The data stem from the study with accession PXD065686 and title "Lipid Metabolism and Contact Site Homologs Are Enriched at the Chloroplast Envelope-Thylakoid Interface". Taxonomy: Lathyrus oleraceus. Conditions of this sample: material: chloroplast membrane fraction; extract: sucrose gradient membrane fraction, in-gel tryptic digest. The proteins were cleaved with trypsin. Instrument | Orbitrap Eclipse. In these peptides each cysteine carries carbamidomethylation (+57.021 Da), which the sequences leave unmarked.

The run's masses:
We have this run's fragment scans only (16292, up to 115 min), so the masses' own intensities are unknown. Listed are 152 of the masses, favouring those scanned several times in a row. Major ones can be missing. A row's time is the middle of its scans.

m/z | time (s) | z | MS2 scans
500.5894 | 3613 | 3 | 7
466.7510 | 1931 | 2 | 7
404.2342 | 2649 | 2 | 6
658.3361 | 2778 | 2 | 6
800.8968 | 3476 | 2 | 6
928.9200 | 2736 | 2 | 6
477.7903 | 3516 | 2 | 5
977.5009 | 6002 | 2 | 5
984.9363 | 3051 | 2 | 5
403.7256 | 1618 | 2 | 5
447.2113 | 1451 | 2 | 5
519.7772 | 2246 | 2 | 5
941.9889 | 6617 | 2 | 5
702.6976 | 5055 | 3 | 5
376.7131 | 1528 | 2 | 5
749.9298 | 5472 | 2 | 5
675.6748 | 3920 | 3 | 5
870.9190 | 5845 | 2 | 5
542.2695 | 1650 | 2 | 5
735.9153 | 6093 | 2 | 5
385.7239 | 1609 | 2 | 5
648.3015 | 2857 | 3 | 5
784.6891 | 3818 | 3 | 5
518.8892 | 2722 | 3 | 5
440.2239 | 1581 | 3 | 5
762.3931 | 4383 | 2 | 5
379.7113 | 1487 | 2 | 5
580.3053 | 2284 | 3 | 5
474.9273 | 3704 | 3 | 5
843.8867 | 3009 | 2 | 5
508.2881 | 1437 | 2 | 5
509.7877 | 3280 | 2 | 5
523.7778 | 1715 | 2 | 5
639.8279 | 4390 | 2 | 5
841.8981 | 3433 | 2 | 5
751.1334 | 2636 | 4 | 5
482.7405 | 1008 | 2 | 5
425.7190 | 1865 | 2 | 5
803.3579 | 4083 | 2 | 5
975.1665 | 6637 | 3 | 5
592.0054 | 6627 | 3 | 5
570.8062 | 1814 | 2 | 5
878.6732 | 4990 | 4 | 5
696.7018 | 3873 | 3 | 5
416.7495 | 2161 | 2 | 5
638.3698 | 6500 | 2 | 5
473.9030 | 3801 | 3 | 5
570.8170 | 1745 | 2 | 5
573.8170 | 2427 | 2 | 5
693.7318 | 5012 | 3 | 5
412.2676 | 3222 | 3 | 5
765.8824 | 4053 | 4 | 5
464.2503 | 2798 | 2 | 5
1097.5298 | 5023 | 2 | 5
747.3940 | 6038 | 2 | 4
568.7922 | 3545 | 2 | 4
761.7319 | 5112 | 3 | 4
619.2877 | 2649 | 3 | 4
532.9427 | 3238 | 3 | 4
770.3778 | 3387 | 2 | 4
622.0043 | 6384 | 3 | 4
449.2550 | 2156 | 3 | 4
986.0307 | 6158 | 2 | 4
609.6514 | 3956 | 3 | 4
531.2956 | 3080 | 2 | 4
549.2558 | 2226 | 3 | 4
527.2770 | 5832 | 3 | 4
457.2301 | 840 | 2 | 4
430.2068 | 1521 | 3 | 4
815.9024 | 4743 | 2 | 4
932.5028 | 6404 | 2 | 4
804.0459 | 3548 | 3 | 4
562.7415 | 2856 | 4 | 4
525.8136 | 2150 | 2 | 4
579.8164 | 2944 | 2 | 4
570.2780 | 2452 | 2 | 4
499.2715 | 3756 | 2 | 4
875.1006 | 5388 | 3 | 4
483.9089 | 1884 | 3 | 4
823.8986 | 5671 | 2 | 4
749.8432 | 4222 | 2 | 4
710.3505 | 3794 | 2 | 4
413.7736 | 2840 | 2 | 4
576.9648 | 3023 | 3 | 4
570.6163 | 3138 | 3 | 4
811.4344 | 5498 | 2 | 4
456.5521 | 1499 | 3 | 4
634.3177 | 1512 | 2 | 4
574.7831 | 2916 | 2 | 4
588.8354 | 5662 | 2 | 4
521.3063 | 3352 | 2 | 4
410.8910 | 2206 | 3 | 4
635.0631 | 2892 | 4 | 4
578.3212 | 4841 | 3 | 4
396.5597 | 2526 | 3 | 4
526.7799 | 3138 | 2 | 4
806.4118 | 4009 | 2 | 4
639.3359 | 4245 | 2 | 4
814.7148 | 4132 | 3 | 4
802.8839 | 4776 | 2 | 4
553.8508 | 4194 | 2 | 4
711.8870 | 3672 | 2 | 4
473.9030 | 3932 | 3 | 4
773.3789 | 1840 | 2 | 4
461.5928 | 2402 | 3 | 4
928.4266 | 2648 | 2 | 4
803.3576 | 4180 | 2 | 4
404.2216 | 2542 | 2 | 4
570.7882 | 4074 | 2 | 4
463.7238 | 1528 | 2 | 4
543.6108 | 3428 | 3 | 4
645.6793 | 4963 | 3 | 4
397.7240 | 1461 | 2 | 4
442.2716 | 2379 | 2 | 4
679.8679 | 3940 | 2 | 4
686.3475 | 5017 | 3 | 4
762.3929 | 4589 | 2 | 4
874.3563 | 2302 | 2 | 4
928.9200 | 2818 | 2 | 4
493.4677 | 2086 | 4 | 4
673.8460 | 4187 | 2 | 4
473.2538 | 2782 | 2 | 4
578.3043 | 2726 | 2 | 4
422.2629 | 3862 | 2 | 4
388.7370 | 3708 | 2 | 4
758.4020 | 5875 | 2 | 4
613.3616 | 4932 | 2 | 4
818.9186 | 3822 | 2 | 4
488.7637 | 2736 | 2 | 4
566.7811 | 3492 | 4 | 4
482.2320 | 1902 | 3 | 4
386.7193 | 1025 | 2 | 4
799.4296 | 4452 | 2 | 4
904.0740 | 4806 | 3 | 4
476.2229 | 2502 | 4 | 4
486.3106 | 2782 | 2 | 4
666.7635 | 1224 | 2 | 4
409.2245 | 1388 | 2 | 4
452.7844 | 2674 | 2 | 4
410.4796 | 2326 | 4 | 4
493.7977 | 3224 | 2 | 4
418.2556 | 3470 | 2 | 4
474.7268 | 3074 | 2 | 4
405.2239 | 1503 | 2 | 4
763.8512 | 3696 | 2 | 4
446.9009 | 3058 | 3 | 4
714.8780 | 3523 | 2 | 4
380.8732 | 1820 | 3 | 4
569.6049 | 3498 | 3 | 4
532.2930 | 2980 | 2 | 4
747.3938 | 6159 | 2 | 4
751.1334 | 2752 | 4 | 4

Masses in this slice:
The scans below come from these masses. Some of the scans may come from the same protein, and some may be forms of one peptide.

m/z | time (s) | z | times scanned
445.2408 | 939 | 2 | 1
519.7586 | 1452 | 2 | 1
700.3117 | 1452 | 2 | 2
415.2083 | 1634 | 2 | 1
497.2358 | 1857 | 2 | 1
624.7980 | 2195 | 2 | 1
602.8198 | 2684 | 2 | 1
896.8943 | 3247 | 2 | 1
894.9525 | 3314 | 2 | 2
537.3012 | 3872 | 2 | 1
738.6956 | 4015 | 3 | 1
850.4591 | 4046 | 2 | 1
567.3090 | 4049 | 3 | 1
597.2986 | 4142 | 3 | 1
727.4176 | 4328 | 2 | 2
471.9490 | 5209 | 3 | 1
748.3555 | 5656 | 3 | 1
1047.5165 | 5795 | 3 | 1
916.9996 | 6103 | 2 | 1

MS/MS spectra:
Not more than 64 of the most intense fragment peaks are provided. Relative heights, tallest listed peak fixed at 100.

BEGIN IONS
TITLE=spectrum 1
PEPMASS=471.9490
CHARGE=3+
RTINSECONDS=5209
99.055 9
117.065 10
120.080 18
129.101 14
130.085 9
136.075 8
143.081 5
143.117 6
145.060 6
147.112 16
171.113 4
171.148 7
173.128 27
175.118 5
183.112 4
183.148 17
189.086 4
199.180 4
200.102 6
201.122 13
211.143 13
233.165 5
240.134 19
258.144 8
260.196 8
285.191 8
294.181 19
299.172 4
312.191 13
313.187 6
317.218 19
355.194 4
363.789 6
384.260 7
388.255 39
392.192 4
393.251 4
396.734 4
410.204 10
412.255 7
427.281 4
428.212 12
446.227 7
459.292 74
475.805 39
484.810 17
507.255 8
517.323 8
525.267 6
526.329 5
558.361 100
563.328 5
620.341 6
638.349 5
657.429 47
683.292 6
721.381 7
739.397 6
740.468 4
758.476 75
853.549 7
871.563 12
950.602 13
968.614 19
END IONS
Fragment annotation: 147.112: y1 +K, 260.196: y2 +L, 317.218: y3 +G, 388.255: y4 +A, 459.292: y5 +A, 558.361: y6 +V, 657.429: y7 +V, 758.476: y8 +T, 871.563: y9 +L, 968.614: y10 +P, 484.810: y10²⁺, 145.060: b2 +GS, 258.144: b3 +L, 446.227: b5 +ST, 129.101: y1-H2O, 130.085: y1-NH3, 740.468: y8-H2O, 853.549: y9-H2O, 427.281: y9-H2O²⁺, 950.602: y10-H2O, 475.805: y10-H2O²⁺, 526.329: y11-H2O²⁺, 240.134: b3-H2O, 428.212: b5-H2O, 525.267: b6-H2O, 638.349: b7-H2O, 739.397: b8-H2O, 117.065: a2, 143.081: AA internal, 143.117: VA-CO internal, 171.113: VA internal, 173.128: SL-CO internal, 183.112: SL-H2O internal, 183.148: PL-CO internal, 189.086: ST internal, 200.102: AAG internal, 201.122: SL internal, 211.143: PL internal, 294.181: TPL-H2O internal, 299.172: VAAG internal, 312.191: TPL internal, 313.187: AAGL internal
Best match: GSLSTPLTVVAAGLK
Assignment confidence: almost certain
Protein: Uncharacterized protein (KIW84_076842, A0A9D4VZA9)

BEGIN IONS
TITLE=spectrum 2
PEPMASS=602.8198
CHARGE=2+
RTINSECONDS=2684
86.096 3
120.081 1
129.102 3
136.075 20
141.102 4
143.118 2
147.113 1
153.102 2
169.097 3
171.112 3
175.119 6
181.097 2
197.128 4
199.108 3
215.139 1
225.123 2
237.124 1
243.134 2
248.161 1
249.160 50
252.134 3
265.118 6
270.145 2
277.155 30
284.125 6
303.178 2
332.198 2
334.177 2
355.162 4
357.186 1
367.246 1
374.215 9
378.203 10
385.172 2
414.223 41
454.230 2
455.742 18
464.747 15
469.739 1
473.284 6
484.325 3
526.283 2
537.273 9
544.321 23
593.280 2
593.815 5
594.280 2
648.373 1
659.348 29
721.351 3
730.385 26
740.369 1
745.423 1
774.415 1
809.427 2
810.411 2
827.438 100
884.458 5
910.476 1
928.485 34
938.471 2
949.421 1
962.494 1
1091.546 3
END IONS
Fragment annotation: 175.119: y1 +R, 303.178: y2 +Q, 374.215: y3 +A, 473.284: y4 +V, 544.321: y5 +A, 659.348: y6 +D, 730.385: y7 +A, 827.438: y8 +P, 414.223: y8²⁺, 928.485: y9 +T, 464.747: y9²⁺, 1091.546: y10 +Y, 277.155: b2 +LY, 378.203: b3 +T, 357.186: y3-NH3, 809.427: y8-H2O, 810.411: y8-NH3, 910.476: y9-H2O, 455.742: y9-H2O²⁺, 537.273: y10-H2O²⁺, 884.458: b9-H2O, 249.160: a2, 593.815: precursor-H2O²⁺, 141.102: PA-CO internal, 143.118: AV-CO internal, 169.097: PA internal, 171.112: AV internal, 181.097: TP-H2O internal, 199.108: TP internal, 237.124: YT-CO internal, 252.134: TPA-H2O internal, 265.118: YT internal, 270.145: TPA internal, 284.125: PAD internal, 355.162: PADA internal, 385.172: TPAD internal, 454.230: PADAV internal, 86.096: L/I immonium, 136.075: Y immonium
Best match: LYTPADAVAQR
Assignment confidence: almost certain
Protein: DUF1350 domain-containing protein (KIW84_060653, A0A9D5A5H3)

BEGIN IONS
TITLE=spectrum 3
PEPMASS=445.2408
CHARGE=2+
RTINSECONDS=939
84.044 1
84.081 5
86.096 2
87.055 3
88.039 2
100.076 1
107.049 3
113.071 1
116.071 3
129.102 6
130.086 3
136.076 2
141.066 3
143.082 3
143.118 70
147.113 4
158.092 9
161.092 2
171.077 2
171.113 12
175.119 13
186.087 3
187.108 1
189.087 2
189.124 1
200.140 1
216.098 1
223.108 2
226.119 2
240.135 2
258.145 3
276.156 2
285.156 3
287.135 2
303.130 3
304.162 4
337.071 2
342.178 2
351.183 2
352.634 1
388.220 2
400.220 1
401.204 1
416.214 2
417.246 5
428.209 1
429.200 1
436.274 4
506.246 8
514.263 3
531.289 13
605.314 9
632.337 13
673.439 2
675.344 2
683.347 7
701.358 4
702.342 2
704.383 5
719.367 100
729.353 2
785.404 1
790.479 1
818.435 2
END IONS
Fragment annotation: 175.119: y1 +R, 304.162: y2 +E, 417.246: y3 +I, 531.289: y4 +N, 632.337: y5 +T, 719.367: y6 +S, 818.435: y7 +V, 171.113: b2 +AV, 258.145: b3 +S, 158.092: y1-NH3, 287.135: y2-NH3, 400.220: y3-NH3, 514.263: y4-NH3, 701.358: y6-H2O, 702.342: y6-NH3, 351.183: y6-H2O²⁺, 240.135: b3-H2O, 143.118: a2, 161.092: ST-CO internal, 171.077: ST-H2O internal, 187.108: VS internal, 189.087: ST internal, 216.098: TN internal, 303.130: STN internal, 416.214: STNI internal, 84.044: E-H2O immonium, 86.096: L/I immonium, 87.055: N immonium
Best match: AVSTNIER
Assignment confidence: almost certain
Protein: Tubulin alpha-6 chain (KIW84_065747, A0A9D4WHQ0)

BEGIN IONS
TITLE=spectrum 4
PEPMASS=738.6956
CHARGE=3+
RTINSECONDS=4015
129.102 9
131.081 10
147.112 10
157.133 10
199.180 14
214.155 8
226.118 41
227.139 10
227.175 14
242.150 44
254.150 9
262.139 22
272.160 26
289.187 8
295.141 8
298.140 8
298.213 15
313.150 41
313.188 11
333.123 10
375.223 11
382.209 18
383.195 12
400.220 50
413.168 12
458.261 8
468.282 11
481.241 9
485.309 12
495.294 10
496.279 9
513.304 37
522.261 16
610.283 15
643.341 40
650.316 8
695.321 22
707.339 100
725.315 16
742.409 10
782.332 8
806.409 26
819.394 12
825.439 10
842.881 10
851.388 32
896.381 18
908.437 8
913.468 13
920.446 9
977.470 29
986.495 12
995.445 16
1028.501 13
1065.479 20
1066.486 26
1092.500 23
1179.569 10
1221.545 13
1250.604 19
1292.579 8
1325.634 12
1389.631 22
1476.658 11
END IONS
Fragment annotation: 147.112: y1 +K, 262.139: y2 +D, 375.223: y3 +I, 522.261: y4 +M(+15.99), 650.316: y5 +Q, 707.339: y6 +G, 806.409: y7 +V, 920.446: y8 +N, 977.470: y9 +G, 1092.500: y10 +D, 1221.545: y11 +E, 1292.579: y12 +A, 1389.631: y13 +P, 695.321: y13²⁺, 1476.658: y14 +S, 851.388: y16²⁺ +PQ, 1028.501: y19²⁺ +IQL, 272.160: b3 +SAI, 400.220: b4 +Q, 513.304: b5 +L, 825.439: b8 +PQS, 129.102: y1-H2O, 458.261: y4-CH4SO, 643.341: y6-CH4SO, 742.409: y7-CH4SO, 913.468: y9-CH4SO, 1325.634: y13-CH4SO, 819.394: y16-CH4SO²⁺, 842.881: y16-NH3²⁺, 254.150: b3-H2O, 382.209: b4-H2O, 383.195: b4-NH3, 495.294: b5-H2O, 496.279: b5-NH3, 131.081: a2, 485.309: a5, 214.155: IQ-CO internal, 226.118: PQ internal, 242.150: IQ internal, 295.141: PQS-H2O internal, 298.140: PAE internal, 313.150: PQS internal, 313.188: AIQ internal, 333.123: GQM(+15.99) internal, 413.168: PAED internal, 481.241: PQSPA internal, 610.283: PQSPAE internal
Best match: SAIQLPQSPAEDGNVGQM(+15.99)IDK
Assignment confidence: almost certain
Protein: AB hydrolase-1 domain-containing protein (KIW84_077015, A0A9D4VZR7)

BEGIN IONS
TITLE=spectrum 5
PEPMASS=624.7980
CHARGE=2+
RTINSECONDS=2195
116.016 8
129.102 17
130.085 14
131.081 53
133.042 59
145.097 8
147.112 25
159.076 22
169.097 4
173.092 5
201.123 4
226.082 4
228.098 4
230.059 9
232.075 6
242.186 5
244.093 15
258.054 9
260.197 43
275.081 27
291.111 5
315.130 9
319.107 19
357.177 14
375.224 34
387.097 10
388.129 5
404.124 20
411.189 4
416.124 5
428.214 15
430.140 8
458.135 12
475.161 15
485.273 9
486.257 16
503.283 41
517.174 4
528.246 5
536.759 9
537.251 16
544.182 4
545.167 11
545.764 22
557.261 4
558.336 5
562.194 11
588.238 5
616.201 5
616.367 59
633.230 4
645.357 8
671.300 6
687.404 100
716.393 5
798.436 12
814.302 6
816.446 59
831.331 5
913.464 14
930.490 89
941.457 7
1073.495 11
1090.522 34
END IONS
Fragment annotation: 147.112: y1 +K, 260.197: y2 +L, 375.224: y3 +D, 503.283: y4 +Q, 616.367: y5 +L, 687.404: y6 +A, 816.446: y7 +E, 930.490: y8 +N, 1090.522: y9 +C, 545.764: y9²⁺, 159.076: b2 +SA, 319.107: b3 +C, 562.194: b5 +NE, 633.230: b6 +A, 129.102: y1-H2O, 130.085: y1-NH3, 242.186: y2-H2O, 485.273: y4-H2O, 486.257: y4-NH3, 798.436: y7-H2O, 913.464: y8-NH3, 1073.495: y9-NH3, 536.759: y9-H2O²⁺, 537.251: y9-NH3²⁺, 416.124: b4-NH3, 544.182: b5-H2O, 545.167: b5-NH3, 616.201: b6-NH3, 131.081: a2, 291.111: a3, 226.082: NE-H2O internal, 232.075: AC internal, 244.093: NE internal, 275.081: CN internal, 315.130: NEA internal, 357.177: LQD internal, 404.124: CNE internal, 428.214: NEAL internal, 475.161: ACNE internal, 133.042: C(cam) immonium
Best match: SACNEALQDLK
Assignment confidence: almost certain
Protein: Aldehyde dehydrogenase (KIW84_071226, A0A9D4ZSW1)

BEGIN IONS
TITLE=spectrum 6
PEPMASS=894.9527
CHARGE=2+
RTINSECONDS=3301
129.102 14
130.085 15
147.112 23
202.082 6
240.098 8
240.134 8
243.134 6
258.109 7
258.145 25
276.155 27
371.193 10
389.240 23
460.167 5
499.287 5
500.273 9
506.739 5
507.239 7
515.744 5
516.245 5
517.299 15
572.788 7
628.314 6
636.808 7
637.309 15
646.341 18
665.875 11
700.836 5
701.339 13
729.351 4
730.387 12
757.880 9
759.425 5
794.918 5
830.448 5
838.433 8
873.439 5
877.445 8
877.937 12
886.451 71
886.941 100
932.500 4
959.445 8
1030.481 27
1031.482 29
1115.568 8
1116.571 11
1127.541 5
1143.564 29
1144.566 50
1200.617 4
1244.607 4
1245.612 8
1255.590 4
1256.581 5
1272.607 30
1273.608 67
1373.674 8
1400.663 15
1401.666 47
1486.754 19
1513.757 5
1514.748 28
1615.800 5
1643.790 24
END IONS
Fragment annotation: 147.112: y1 +K, 276.155: y2 +E, 389.240: y3 +L, 517.299: y4 +Q, 646.341: y5 +E, 759.425: y6 +I, 202.082: b2 +NS, 460.167: b4 +EE, 729.351: b6 +LR, 959.445: b8 +ET, 1030.481: b9 +A, 515.744: b9²⁺, 1143.564: b10 +I, 1272.607: b11 +E, 636.808: b11²⁺, 1400.663: b12 +Q, 700.836: b12²⁺, 1513.757: b13 +L, 129.102: y1-H2O, 130.085: y1-NH3, 258.145: y2-H2O, 499.287: y4-H2O, 500.273: y4-NH3, 506.739: b9-H2O²⁺, 1255.590: b11-NH3, 1115.568: a10, 1244.607: a11, 240.098: EQ-H2O internal, 243.134: EL internal, 258.109: EQ internal, 371.193: IEQ internal, 516.245: b9²⁺ 13C, 1031.482: b9 13C
Best match: NSEELRETAIEQLEK
Assignment confidence: almost certain
Protein: ATP synthase subunit b, chloroplastic (atpF, P08214)

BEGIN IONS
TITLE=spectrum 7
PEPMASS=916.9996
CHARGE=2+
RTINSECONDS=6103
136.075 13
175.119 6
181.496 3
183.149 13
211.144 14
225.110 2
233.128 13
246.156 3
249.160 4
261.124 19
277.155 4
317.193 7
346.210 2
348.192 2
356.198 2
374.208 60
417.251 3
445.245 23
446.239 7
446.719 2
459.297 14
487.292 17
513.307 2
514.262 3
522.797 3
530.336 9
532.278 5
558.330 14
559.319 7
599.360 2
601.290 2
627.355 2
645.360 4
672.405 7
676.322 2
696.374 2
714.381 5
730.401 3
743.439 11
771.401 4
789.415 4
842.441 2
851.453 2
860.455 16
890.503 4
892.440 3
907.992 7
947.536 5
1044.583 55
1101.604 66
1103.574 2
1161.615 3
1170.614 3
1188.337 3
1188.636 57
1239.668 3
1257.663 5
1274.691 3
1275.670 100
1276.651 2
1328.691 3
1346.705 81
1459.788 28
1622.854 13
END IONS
Fragment annotation: 175.119: y1 +R, 246.156: y2 +A, 317.193: y3 +A, 446.239: y4 +E, 559.319: y5 +L, 672.405: y6 +L, 743.439: y7 +A, 890.503: y8 +F, 947.536: y9 +G, 1044.583: y10 +P, 522.797: y10²⁺, 1101.604: y11 +G, 1188.636: y12 +S, 1275.670: y13 +S, 1346.705: y14 +A, 1459.788: y15 +L, 730.401: y15²⁺, 1622.854: y16 +Y, 860.455: y17²⁺ +P, 211.144: b2 +LP, 374.208: b3 +Y, 487.292: b4 +L, 558.330: b5 +A, 645.360: b6 +S, 789.415: b8 +SG, 1257.663: y13-H2O, 1328.691: y14-H2O, 851.453: y17-H2O²⁺, 356.198: b3-H2O, 627.355: b6-H2O, 714.381: b7-H2O, 771.401: b8-H2O, 183.149: a2, 346.210: a3, 459.297: a4, 530.336: a5, 907.992: precursor-H2O²⁺, 233.128: PY-CO internal, 249.160: YL-CO internal, 261.124: PY internal, 277.155: YL internal, 348.192: YLA internal, 445.245: PYLA internal, 532.278: PYLAS internal, 136.075: Y immonium
Best match: LPYLASSGPGFALLEAAR
Assignment confidence: almost certain
Protein: AB hydrolase-1 domain-containing protein (KIW84_077015, A0A9D4VZR7)

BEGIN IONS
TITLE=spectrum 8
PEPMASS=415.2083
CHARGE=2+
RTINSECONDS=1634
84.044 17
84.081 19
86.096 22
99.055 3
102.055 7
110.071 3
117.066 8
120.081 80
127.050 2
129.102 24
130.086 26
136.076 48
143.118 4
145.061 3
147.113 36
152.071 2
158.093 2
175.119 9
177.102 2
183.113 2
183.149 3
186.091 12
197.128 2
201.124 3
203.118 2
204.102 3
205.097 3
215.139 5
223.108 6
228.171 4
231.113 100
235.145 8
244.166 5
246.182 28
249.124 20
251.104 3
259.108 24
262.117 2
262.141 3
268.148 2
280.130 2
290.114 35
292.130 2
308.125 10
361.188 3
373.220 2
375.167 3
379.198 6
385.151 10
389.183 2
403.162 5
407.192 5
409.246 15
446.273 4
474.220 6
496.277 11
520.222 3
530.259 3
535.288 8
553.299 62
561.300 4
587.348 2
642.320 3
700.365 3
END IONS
Fragment annotation: 147.113: y1 +K, 246.182: y2 +V, 409.246: y3 +Y, 496.277: y4 +S, 553.299: y5 +G, 700.365: y6 +F, 129.102: y1-H2O, 130.086: y1-NH3, 228.171: y2-H2O, 535.288: y5-H2O, 268.148: y5-H2O²⁺, 259.108: b2-H2O, 403.162: b4-H2O, 102.055: a1, 249.124: a2, 117.066: GS-CO internal, 127.050: GS-H2O internal, 145.061: GS internal, 177.102: FG-CO internal, 205.097: FG internal, 223.108: SY-CO internal, 251.104: SY internal, 290.114: GSY-H2O internal, 292.130: FGS internal, 308.125: GSY internal, 407.192: GSYV internal, 84.044: E-H2O immonium, 84.081: K-NH3 immonium, 120.081: F immonium, 136.076: Y immonium
Best match: EFGSYVK
Assignment confidence: almost certain
Protein: AB hydrolase-1 domain-containing protein (KIW84_077015, A0A9D4VZR7)

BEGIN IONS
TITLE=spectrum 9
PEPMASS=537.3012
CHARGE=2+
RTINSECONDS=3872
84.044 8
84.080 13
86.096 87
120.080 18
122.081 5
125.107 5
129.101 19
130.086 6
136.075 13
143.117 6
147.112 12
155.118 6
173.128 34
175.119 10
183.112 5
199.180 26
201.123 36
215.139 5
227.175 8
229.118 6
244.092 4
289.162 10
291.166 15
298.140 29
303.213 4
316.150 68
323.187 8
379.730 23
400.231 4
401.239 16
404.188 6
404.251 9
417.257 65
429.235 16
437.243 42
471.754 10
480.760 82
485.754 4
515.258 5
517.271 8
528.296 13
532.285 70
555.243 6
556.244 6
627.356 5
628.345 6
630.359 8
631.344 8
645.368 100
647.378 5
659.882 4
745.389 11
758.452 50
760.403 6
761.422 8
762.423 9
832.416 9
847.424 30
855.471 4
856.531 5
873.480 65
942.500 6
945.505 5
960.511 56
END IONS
Fragment annotation: 147.112: y1 +K, 303.213: y2 +R, 417.257: y3 +N, 532.285: y4 +D, 645.368: y5 +L, 323.187: y5²⁺, 758.452: y6 +L, 379.730: y6²⁺, 873.480: y7 +D, 437.243: y7²⁺, 960.511: y8 +S, 480.760: y8²⁺, 201.123: b2 +LS, 316.150: b3 +D, 429.235: b4 +L, 129.101: y1-H2O, 130.086: y1-NH3, 400.231: y3-NH3, 515.258: y4-NH3, 627.356: y5-H2O, 628.345: y5-NH3, 855.471: y7-H2O, 942.500: y8-H2O, 471.754: y8-H2O²⁺, 183.112: b2-H2O, 298.140: b3-H2O, 173.128: a2, 401.239: a4, 528.296: precursor-H2O²⁺, 199.180: LL-CO internal, 227.175: LL internal, 229.118: DL internal, 84.080: K-NH3 immonium, 86.096: L/I immonium
Best match: LSDLLDNRK
Assignment confidence: almost certain
Protein: ATP synthase subunit b, chloroplastic (atpF, P08214)

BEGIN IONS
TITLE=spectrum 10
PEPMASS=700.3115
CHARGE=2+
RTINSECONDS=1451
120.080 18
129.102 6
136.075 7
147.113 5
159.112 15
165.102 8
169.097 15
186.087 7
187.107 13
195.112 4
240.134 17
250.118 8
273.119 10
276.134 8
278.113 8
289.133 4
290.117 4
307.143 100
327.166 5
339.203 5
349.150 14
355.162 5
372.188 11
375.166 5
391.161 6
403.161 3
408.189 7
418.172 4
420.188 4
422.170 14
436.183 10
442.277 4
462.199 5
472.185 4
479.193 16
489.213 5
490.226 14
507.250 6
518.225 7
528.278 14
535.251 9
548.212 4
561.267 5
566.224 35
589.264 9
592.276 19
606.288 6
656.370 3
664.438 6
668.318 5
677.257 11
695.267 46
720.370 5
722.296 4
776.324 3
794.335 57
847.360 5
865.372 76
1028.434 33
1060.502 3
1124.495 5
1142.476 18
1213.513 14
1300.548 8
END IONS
Fragment annotation: 147.113: y1 +K, 307.143: y2 +C, 422.170: y3 +N(+0.98), 479.193: y4 +G, 566.224: y5 +S, 695.267: y6 +E, 794.335: y7 +V, 865.372: y8 +A, 1028.434: y9 +Y, 1142.476: y10 +N, 1213.513: y11 +A, 1300.548: y12 +S, 187.107: b2 +VS, 372.188: b4 +AN, 535.251: b5 +Y, 606.288: b6 +A, 129.102: y1-H2O, 289.133: y2-H2O, 290.117: y2-NH3, 548.212: y5-H2O, 677.257: y6-H2O, 776.324: y7-H2O, 847.360: y8-H2O, 169.097: b2-H2O, 240.134: b3-H2O, 355.162: b4-NH3, 518.225: b5-NH3, 589.264: b6-NH3, 159.112: a2, 186.087: AN internal, 250.118: NY-CO internal, 273.119: SAN internal, 278.113: NY internal, 349.150: ANY internal, 420.188: ANYA internal, 436.183: SANY internal, 136.075: Y immonium
Best match: VSANYAVESGN(+0.98)CK
Assignment confidence: almost certain
Protein: Outer envelope pore protein 24, chloroplastic (OEP24, O49929)

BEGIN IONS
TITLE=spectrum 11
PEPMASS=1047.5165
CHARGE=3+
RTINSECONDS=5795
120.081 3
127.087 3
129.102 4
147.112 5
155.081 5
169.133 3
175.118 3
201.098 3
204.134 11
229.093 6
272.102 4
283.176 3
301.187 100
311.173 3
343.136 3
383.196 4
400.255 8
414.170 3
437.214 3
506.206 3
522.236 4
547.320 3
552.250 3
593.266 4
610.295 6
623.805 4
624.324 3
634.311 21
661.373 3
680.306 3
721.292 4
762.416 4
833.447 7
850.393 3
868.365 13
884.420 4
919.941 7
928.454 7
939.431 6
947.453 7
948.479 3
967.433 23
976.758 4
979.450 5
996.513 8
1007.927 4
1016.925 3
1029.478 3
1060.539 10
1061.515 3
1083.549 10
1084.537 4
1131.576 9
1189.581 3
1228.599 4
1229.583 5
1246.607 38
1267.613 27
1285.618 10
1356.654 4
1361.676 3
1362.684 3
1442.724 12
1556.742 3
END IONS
Fragment annotation: -
Best match: no peptide assigned

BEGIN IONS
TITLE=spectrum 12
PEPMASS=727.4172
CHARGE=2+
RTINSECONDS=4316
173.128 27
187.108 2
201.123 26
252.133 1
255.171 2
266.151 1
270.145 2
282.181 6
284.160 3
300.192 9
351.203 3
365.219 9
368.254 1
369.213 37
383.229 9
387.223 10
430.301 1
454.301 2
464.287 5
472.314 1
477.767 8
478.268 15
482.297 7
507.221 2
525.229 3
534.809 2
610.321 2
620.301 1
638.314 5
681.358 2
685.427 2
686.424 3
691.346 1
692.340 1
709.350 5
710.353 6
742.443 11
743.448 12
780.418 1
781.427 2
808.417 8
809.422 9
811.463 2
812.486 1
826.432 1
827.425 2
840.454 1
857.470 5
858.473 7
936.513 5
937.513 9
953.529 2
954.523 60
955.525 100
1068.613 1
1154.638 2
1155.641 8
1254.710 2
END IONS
Fragment annotation: -
Best match: unidentified
Several fragments fit a peptide of similar m/z: TVVSIPNGPSALAVK [z=2] - 201.123: b2, 300.192: b3, 387.223: b4, 430.301: y4, 685.427: y7, 742.443: y8

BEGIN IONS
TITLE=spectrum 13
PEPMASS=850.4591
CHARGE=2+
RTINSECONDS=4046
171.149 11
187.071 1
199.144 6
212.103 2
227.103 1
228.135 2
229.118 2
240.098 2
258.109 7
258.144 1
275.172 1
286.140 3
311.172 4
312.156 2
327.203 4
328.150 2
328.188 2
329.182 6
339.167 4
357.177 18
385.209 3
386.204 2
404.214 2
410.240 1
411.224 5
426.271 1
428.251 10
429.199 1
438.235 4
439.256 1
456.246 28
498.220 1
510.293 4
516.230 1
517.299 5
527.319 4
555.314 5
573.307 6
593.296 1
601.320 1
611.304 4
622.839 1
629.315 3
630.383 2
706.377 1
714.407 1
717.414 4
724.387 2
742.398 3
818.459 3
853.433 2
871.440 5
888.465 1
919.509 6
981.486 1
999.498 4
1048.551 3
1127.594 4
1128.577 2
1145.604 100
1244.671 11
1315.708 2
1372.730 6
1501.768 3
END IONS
Fragment annotation: 275.172: y2 +QK, 404.214: y3 +E, 517.299: y4 +L, 630.383: y5 +L, 717.414: y6 +S, 818.459: y7 +T, 919.509: y8 +T, 1048.551: y9 +E, 1145.604: y10 +P, 573.307: y10²⁺, 1244.671: y11 +V, 622.839: y11²⁺, 1315.708: y12 +A, 1372.730: y13 +G, 1501.768: y14 +E, 199.144: b2 +VV, 328.188: b3 +E, 385.209: b4 +G, 456.246: b5 +A, 555.314: b6 +V, 258.144: y2-NH3, 386.204: y3-H2O, 1127.594: y10-H2O, 1128.577: y10-NH3, 438.235: b5-H2O, 171.149: a2, 428.251: a5, 527.319: a6, 187.071: EG internal, 227.103: PE internal, 228.135: GAV internal, 229.118: VE internal, 240.098: EQ-H2O internal, 258.109: EQ internal, 286.140: VEG internal, 328.150: PET internal, 357.177: VEGA internal, 429.199: PETT internal, 516.230: PETTS internal, 629.315: PETTSL internal
Best match: VVEGAVPETTSLLEQK
Assignment confidence: almost certain
Protein: Aldehyde dehydrogenase (KIW84_071226, A0A9D4ZSW1)

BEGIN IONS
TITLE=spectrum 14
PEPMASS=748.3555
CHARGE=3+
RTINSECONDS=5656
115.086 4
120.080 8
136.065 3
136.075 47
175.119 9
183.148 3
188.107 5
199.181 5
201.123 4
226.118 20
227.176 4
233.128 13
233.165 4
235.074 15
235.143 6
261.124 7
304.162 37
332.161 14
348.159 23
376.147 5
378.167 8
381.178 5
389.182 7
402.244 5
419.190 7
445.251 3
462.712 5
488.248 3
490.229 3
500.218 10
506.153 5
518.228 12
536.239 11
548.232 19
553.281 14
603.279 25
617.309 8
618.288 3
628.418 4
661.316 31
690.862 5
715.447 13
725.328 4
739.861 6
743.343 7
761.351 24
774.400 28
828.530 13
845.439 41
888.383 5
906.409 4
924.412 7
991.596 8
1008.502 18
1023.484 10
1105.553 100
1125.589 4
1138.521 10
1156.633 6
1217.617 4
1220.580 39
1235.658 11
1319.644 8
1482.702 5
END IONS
Fragment annotation: 175.119: y1 +R, 304.162: y2 +E, 419.190: y3 +D, 548.232: y4 +E, 661.316: y5 +L, 774.400: y6 +L, 845.439: y7 +A, 1008.502: y8 +Y, 1105.553: y9 +P, 553.281: y9²⁺, 1220.580: y10 +D, 1319.644: y11 +V, 1482.702: y12 +Y, 235.074: b2 +M(+15.99)S, 348.159: b3 +L, 536.239: b5 +ST, 761.351: b7 +PQ, 924.412: b8 +Y, 1023.484: b9 +V, 1138.521: b10 +D, 518.228: b5-H2O, 743.343: b7-H2O, 906.409: b8-H2O, 199.181: LL-CO internal, 201.123: SL internal, 226.118: PQ internal, 227.176: LL internal, 233.128: PY-CO internal, 261.124: PY internal, 332.161: PYA internal, 378.167: YVD internal, 389.182: PQY internal, 488.248: PQYV internal, 490.229: TPQY internal, 603.279: PQYVD internal, 136.075: Y immonium
Best match: M(+15.99)SLSTPQYVDPYALLEDER
Assignment confidence: almost certain
Protein: Tubulin alpha-6 chain (KIW84_065747, A0A9D4WHQ0)

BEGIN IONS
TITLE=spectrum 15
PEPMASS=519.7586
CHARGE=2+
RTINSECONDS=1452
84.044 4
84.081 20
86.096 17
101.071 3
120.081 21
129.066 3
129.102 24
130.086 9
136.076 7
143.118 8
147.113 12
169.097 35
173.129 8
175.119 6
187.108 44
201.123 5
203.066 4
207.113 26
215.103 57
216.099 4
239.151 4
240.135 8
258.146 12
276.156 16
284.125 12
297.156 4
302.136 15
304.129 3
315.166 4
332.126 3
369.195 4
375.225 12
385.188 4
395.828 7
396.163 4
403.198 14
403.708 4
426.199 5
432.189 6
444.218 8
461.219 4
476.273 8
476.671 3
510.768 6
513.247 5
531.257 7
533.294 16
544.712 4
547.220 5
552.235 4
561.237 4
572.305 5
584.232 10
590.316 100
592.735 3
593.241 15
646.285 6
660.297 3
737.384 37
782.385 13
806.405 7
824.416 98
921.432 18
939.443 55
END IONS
Fragment annotation: 147.113: y1 +K, 276.156: y2 +E, 375.225: y3 +V, 476.273: y4 +T, 533.294: y5 +G, 590.316: y6 +G, 737.384: y7 +F, 369.195: y7²⁺, 824.416: y8 +S, 939.443: y9 +D, 215.103: b2 +VD, 302.136: b3 +S, 129.102: y1-H2O, 130.086: y1-NH3, 258.146: y2-H2O, 572.305: y6-H2O, 806.405: y8-H2O, 403.708: y8-H2O²⁺, 921.432: y9-H2O, 461.219: y9-H2O²⁺, 284.125: b3-H2O, 646.285: b7-H2O, 187.108: a2, 173.129: TV-CO internal, 201.123: TV internal, 203.066: DS internal, 216.099: GGT internal, 315.166: GGTV internal, 84.044: E-H2O immonium, 84.081: K-NH3 immonium, 120.081: F immonium
Best match: VDSFGGTVEK
Assignment confidence: almost certain
Protein: DUF1350 domain-containing protein (KIW84_060653, A0A9D5A5H3)

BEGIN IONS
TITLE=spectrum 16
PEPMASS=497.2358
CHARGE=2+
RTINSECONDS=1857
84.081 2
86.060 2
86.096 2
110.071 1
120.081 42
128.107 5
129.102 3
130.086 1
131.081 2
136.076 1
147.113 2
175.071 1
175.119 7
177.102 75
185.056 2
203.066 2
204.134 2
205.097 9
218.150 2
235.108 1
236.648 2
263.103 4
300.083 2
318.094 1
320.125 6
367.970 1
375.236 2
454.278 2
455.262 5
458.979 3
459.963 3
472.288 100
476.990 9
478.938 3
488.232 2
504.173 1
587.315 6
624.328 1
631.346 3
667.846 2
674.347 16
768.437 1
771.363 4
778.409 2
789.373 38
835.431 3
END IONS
Fragment annotation: 175.119: y1 +R, 375.236: y3 +SI, 472.288: y4 +P, 236.648: y4²⁺, 587.315: y5 +D, 674.347: y6 +S, 789.373: y7 +D, 205.097: b2 +GF, 320.125: b3 +D, 454.278: y4-H2O, 455.262: y4-NH3, 771.363: y7-H2O, 504.173: b5-H2O, 177.102: a2, 488.232: precursor-H2O²⁺, 175.071: DS-CO internal, 185.056: DS-H2O internal, 203.066: DS internal, 235.108: FD-CO internal, 263.103: FD internal, 300.083: DSD-H2O internal, 318.094: DSD internal, 86.096: L/I immonium, 120.081: F immonium
Best match: GFDSDPSIR
Assignment confidence: almost certain
Protein: Aldehyde dehydrogenase (KIW84_071226, A0A9D4ZSW1)

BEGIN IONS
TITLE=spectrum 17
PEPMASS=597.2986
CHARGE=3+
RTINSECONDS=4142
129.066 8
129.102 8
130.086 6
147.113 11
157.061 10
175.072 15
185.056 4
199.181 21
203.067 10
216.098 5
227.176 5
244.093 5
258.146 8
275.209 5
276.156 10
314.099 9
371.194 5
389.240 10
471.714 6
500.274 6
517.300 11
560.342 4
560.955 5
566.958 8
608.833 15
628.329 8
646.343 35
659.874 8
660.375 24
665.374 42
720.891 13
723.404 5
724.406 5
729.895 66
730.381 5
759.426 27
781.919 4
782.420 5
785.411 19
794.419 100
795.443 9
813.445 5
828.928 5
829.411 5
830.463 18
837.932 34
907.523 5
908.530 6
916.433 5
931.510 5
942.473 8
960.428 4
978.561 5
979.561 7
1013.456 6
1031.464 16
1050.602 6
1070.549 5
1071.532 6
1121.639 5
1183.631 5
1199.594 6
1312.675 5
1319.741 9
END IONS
Relative to scan 6, the neutral mass is about 0.98 Da heavier. Recurring here: scan 6's y1, y2, y3, y4, y5 and y6. Shifted by that mass: scan 6's b2 to 203.067, b8 to 960.428, b9 to 1031.464.
Fragment annotation: 147.113: y1 +K, 276.156: y2 +E, 389.240: y3 +L, 517.300: y4 +Q, 646.343: y5 +E, 759.426: y6 +I, 830.463: y7 +A, 931.510: y8 +T, 608.833: y10²⁺ +RE, 665.374: y11²⁺ +L, 729.895: y12²⁺ +E, 794.419: y13²⁺ +E, 837.932: y14²⁺ +S, 203.067: b2 +N(+0.98)S, 960.428: b8, 1031.464: b9 +A, 129.102: y1-H2O, 130.086: y1-NH3, 258.146: y2-H2O, 500.274: y4-NH3, 628.329: y5-H2O, 720.891: y12-H2O²⁺, 785.411: y13-H2O²⁺, 828.928: y14-H2O²⁺, 185.056: b2-H2O, 314.099: b3-H2O, 471.714: b8-H2O²⁺, 1013.456: b9-H2O, 175.072: a2, 371.194: IEQ internal
Best match: N(+0.98)SEELRETAIEQLEK
Assignment confidence: almost certain
Protein: ATP synthase subunit b, chloroplastic (atpF, P08214)

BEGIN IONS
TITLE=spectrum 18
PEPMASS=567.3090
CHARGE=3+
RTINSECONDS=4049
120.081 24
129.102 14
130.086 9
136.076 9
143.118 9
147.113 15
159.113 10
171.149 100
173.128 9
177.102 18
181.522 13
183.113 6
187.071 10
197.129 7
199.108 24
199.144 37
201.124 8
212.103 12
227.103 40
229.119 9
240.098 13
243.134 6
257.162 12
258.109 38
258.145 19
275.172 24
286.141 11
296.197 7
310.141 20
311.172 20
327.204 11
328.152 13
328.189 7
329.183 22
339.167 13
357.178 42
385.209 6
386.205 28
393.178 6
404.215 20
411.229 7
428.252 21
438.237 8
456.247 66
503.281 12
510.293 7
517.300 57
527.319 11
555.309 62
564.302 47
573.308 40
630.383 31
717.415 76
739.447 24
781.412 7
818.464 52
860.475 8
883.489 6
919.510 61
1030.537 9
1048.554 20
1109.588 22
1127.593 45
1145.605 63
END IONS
Same neutral mass as scan 13, in a different charge state and at about the same time. Shared peaks include that scan's y4, y5, y6, y7, y8, y9, y10 and y10²⁺.
Fragment annotation: 147.113: y1 +K, 275.172: y2 +Q, 404.215: y3 +E, 517.300: y4 +L, 630.383: y5 +L, 717.415: y6 +S, 818.464: y7 +T, 919.510: y8 +T, 1048.554: y9 +E, 1145.605: y10 +P, 573.308: y10²⁺, 199.144: b2 +VV, 328.189: b3 +E, 385.209: b4 +G, 456.247: b5 +A, 555.309: b6 +V, 781.412: b8 +PE, 129.102: y1-H2O, 130.086: y1-NH3, 257.162: y2-H2O, 258.145: y2-NH3, 386.205: y3-H2O, 1030.537: y9-H2O, 1127.593: y10-H2O, 564.302: y10-H2O²⁺, 438.237: b5-H2O, 171.149: a2, 428.252: a5, 527.319: a6, 173.128: SL-CO internal, 183.113: SL-H2O internal, 187.071: EG internal, 197.129: VP internal, 199.108: PE-CO internal, 201.124: SL internal, 227.103: PE internal, 229.119: VE internal, 240.098: EQ-H2O internal, 243.134: LE internal, 258.109: EQ internal, 286.141: VEG internal, 310.141: PET-H2O internal, 328.152: PET internal, 357.178: VEGA internal
Best match: VVEGAVPETTSLLEQK
Assignment confidence: almost certain
Protein: Aldehyde dehydrogenase (KIW84_071226, A0A9D4ZSW1)

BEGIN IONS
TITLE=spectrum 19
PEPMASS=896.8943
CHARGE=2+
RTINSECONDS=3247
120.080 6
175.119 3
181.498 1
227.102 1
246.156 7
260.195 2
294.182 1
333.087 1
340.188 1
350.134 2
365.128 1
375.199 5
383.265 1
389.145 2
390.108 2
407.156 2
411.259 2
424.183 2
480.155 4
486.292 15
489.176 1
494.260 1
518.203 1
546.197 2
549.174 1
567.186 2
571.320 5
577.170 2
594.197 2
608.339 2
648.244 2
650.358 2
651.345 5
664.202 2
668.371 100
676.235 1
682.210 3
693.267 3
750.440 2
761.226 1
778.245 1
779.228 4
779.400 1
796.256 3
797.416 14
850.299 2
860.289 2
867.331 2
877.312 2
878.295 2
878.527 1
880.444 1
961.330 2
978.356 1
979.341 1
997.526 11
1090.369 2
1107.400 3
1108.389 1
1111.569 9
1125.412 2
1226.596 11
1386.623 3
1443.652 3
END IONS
Fragment annotation: 175.119: y1 +R, 246.156: y2 +A, 375.199: y3 +E, 571.320: y5 +PV, 668.371: y6 +P, 797.416: y7 +E, 997.526: y9 +VT, 1111.569: y10 +N, 1226.596: y11 +D, 1386.623: y12 +C, 1443.652: y13 +G, 350.134: b3 +SDF, 407.156: b4 +G, 567.186: b5 +C, 682.210: b6 +D, 796.256: b7 +N, 1125.412: b10 +VTE, 650.358: y6-H2O, 651.345: y6-NH3, 779.400: y7-H2O, 880.444: y8-H2O, 389.145: b4-H2O, 549.174: b5-H2O, 664.202: b6-H2O, 778.245: b7-H2O, 779.228: b7-NH3, 877.312: b8-H2O, 878.295: b8-NH3, 978.356: b9-H2O, 979.341: b9-NH3, 1107.400: b10-H2O, 1108.389: b10-NH3, 227.102: EP internal, 294.182: PPV internal, 333.087: GCD internal, 365.128: FGC internal, 390.108: CDN internal, 480.155: DFGC internal, 489.176: CDNV internal, 494.260: PPVEA internal, 120.080: F immonium
Best match: SDFGCDNVTEPPVEAR
Assignment confidence: almost certain
Protein: Plastid transcriptionally active 6 (KIW84_052575, A0A9D5AFF5)

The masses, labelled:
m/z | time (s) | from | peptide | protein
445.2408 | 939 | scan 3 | AVSTNIER | Tubulin alpha-6 chain (A0A9D4WHQ0)
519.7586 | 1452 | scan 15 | VDSFGGTVEK | DUF1350 domain-containing protein (A0A9D5A5H3)
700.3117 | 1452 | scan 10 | VSANYAVESGN(+0.98)CK | OEP24
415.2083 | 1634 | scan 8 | EFGSYVK | AB hydrolase-1 domain-containing protein (A0A9D4VZR7)
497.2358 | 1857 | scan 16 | GFDSDPSIR | Aldehyde dehydrogenase (A0A9D4ZSW1)
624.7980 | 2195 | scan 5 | SACNEALQDLK | Aldehyde dehydrogenase (A0A9D4ZSW1)
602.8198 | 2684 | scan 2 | LYTPADAVAQR | DUF1350 domain-containing protein (A0A9D5A5H3)
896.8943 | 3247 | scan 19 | SDFGCDNVTEPPVEAR | Plastid transcriptionally active 6 (A0A9D5AFF5)
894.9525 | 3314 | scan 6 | NSEELRETAIEQLEK | atpF
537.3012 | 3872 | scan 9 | LSDLLDNRK | atpF
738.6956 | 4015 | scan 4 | SAIQLPQSPAEDGNVGQM(+15.99)IDK | AB hydrolase-1 domain-containing protein (A0A9D4VZR7)
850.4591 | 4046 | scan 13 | VVEGAVPETTSLLEQK | Aldehyde dehydrogenase (A0A9D4ZSW1)
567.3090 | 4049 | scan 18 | VVEGAVPETTSLLEQK | Aldehyde dehydrogenase (A0A9D4ZSW1)
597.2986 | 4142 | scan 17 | N(+0.98)SEELRETAIEQLEK | atpF
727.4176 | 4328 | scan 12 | no label | -
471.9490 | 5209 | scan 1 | GSLSTPLTVVAAGLK | Uncharacterized protein (A0A9D4VZA9)
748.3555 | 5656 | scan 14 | M(+15.99)SLSTPQYVDPYALLEDER | Tubulin alpha-6 chain (A0A9D4WHQ0)
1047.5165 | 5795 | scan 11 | no label | -
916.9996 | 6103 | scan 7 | LPYLASSGPGFALLEAAR | AB hydrolase-1 domain-containing protein (A0A9D4VZR7)

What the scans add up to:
- Scans 2 and 15: 2 peptides of DUF1350 domain-containing protein (KIW84_060653, A0A9D5A5H3). These scans cover residues 339-348 and 370-380 of its 405 residues.
- Scans 3 and 14: 2 peptides of Tubulin alpha-6 chain (KIW84_065747, A0A9D4WHQ0). These scans cover residues 114-121 and 188-206 of its 215 residues.
- Scans 4, 7 and 8: 3 peptides of AB hydrolase-1 domain-containing protein (KIW84_077015, A0A9D4VZR7). These scans cover residues 72-92, 99-105 and 282-299 of its 378 residues.
- Scans 5, 13, 16 and 18: 3 peptides of Aldehyde dehydrogenase (KIW84_071226, A0A9D4ZSW1). These scans cover residues 138-148, 234-249 and 506-514 of its 546 residues.
- Scans 6, 9 and 17: 2 peptides of ATP synthase subunit b, chloroplastic (atpF, P08214). These scans cover residues 38-46 and 55-69 of its 172 residues.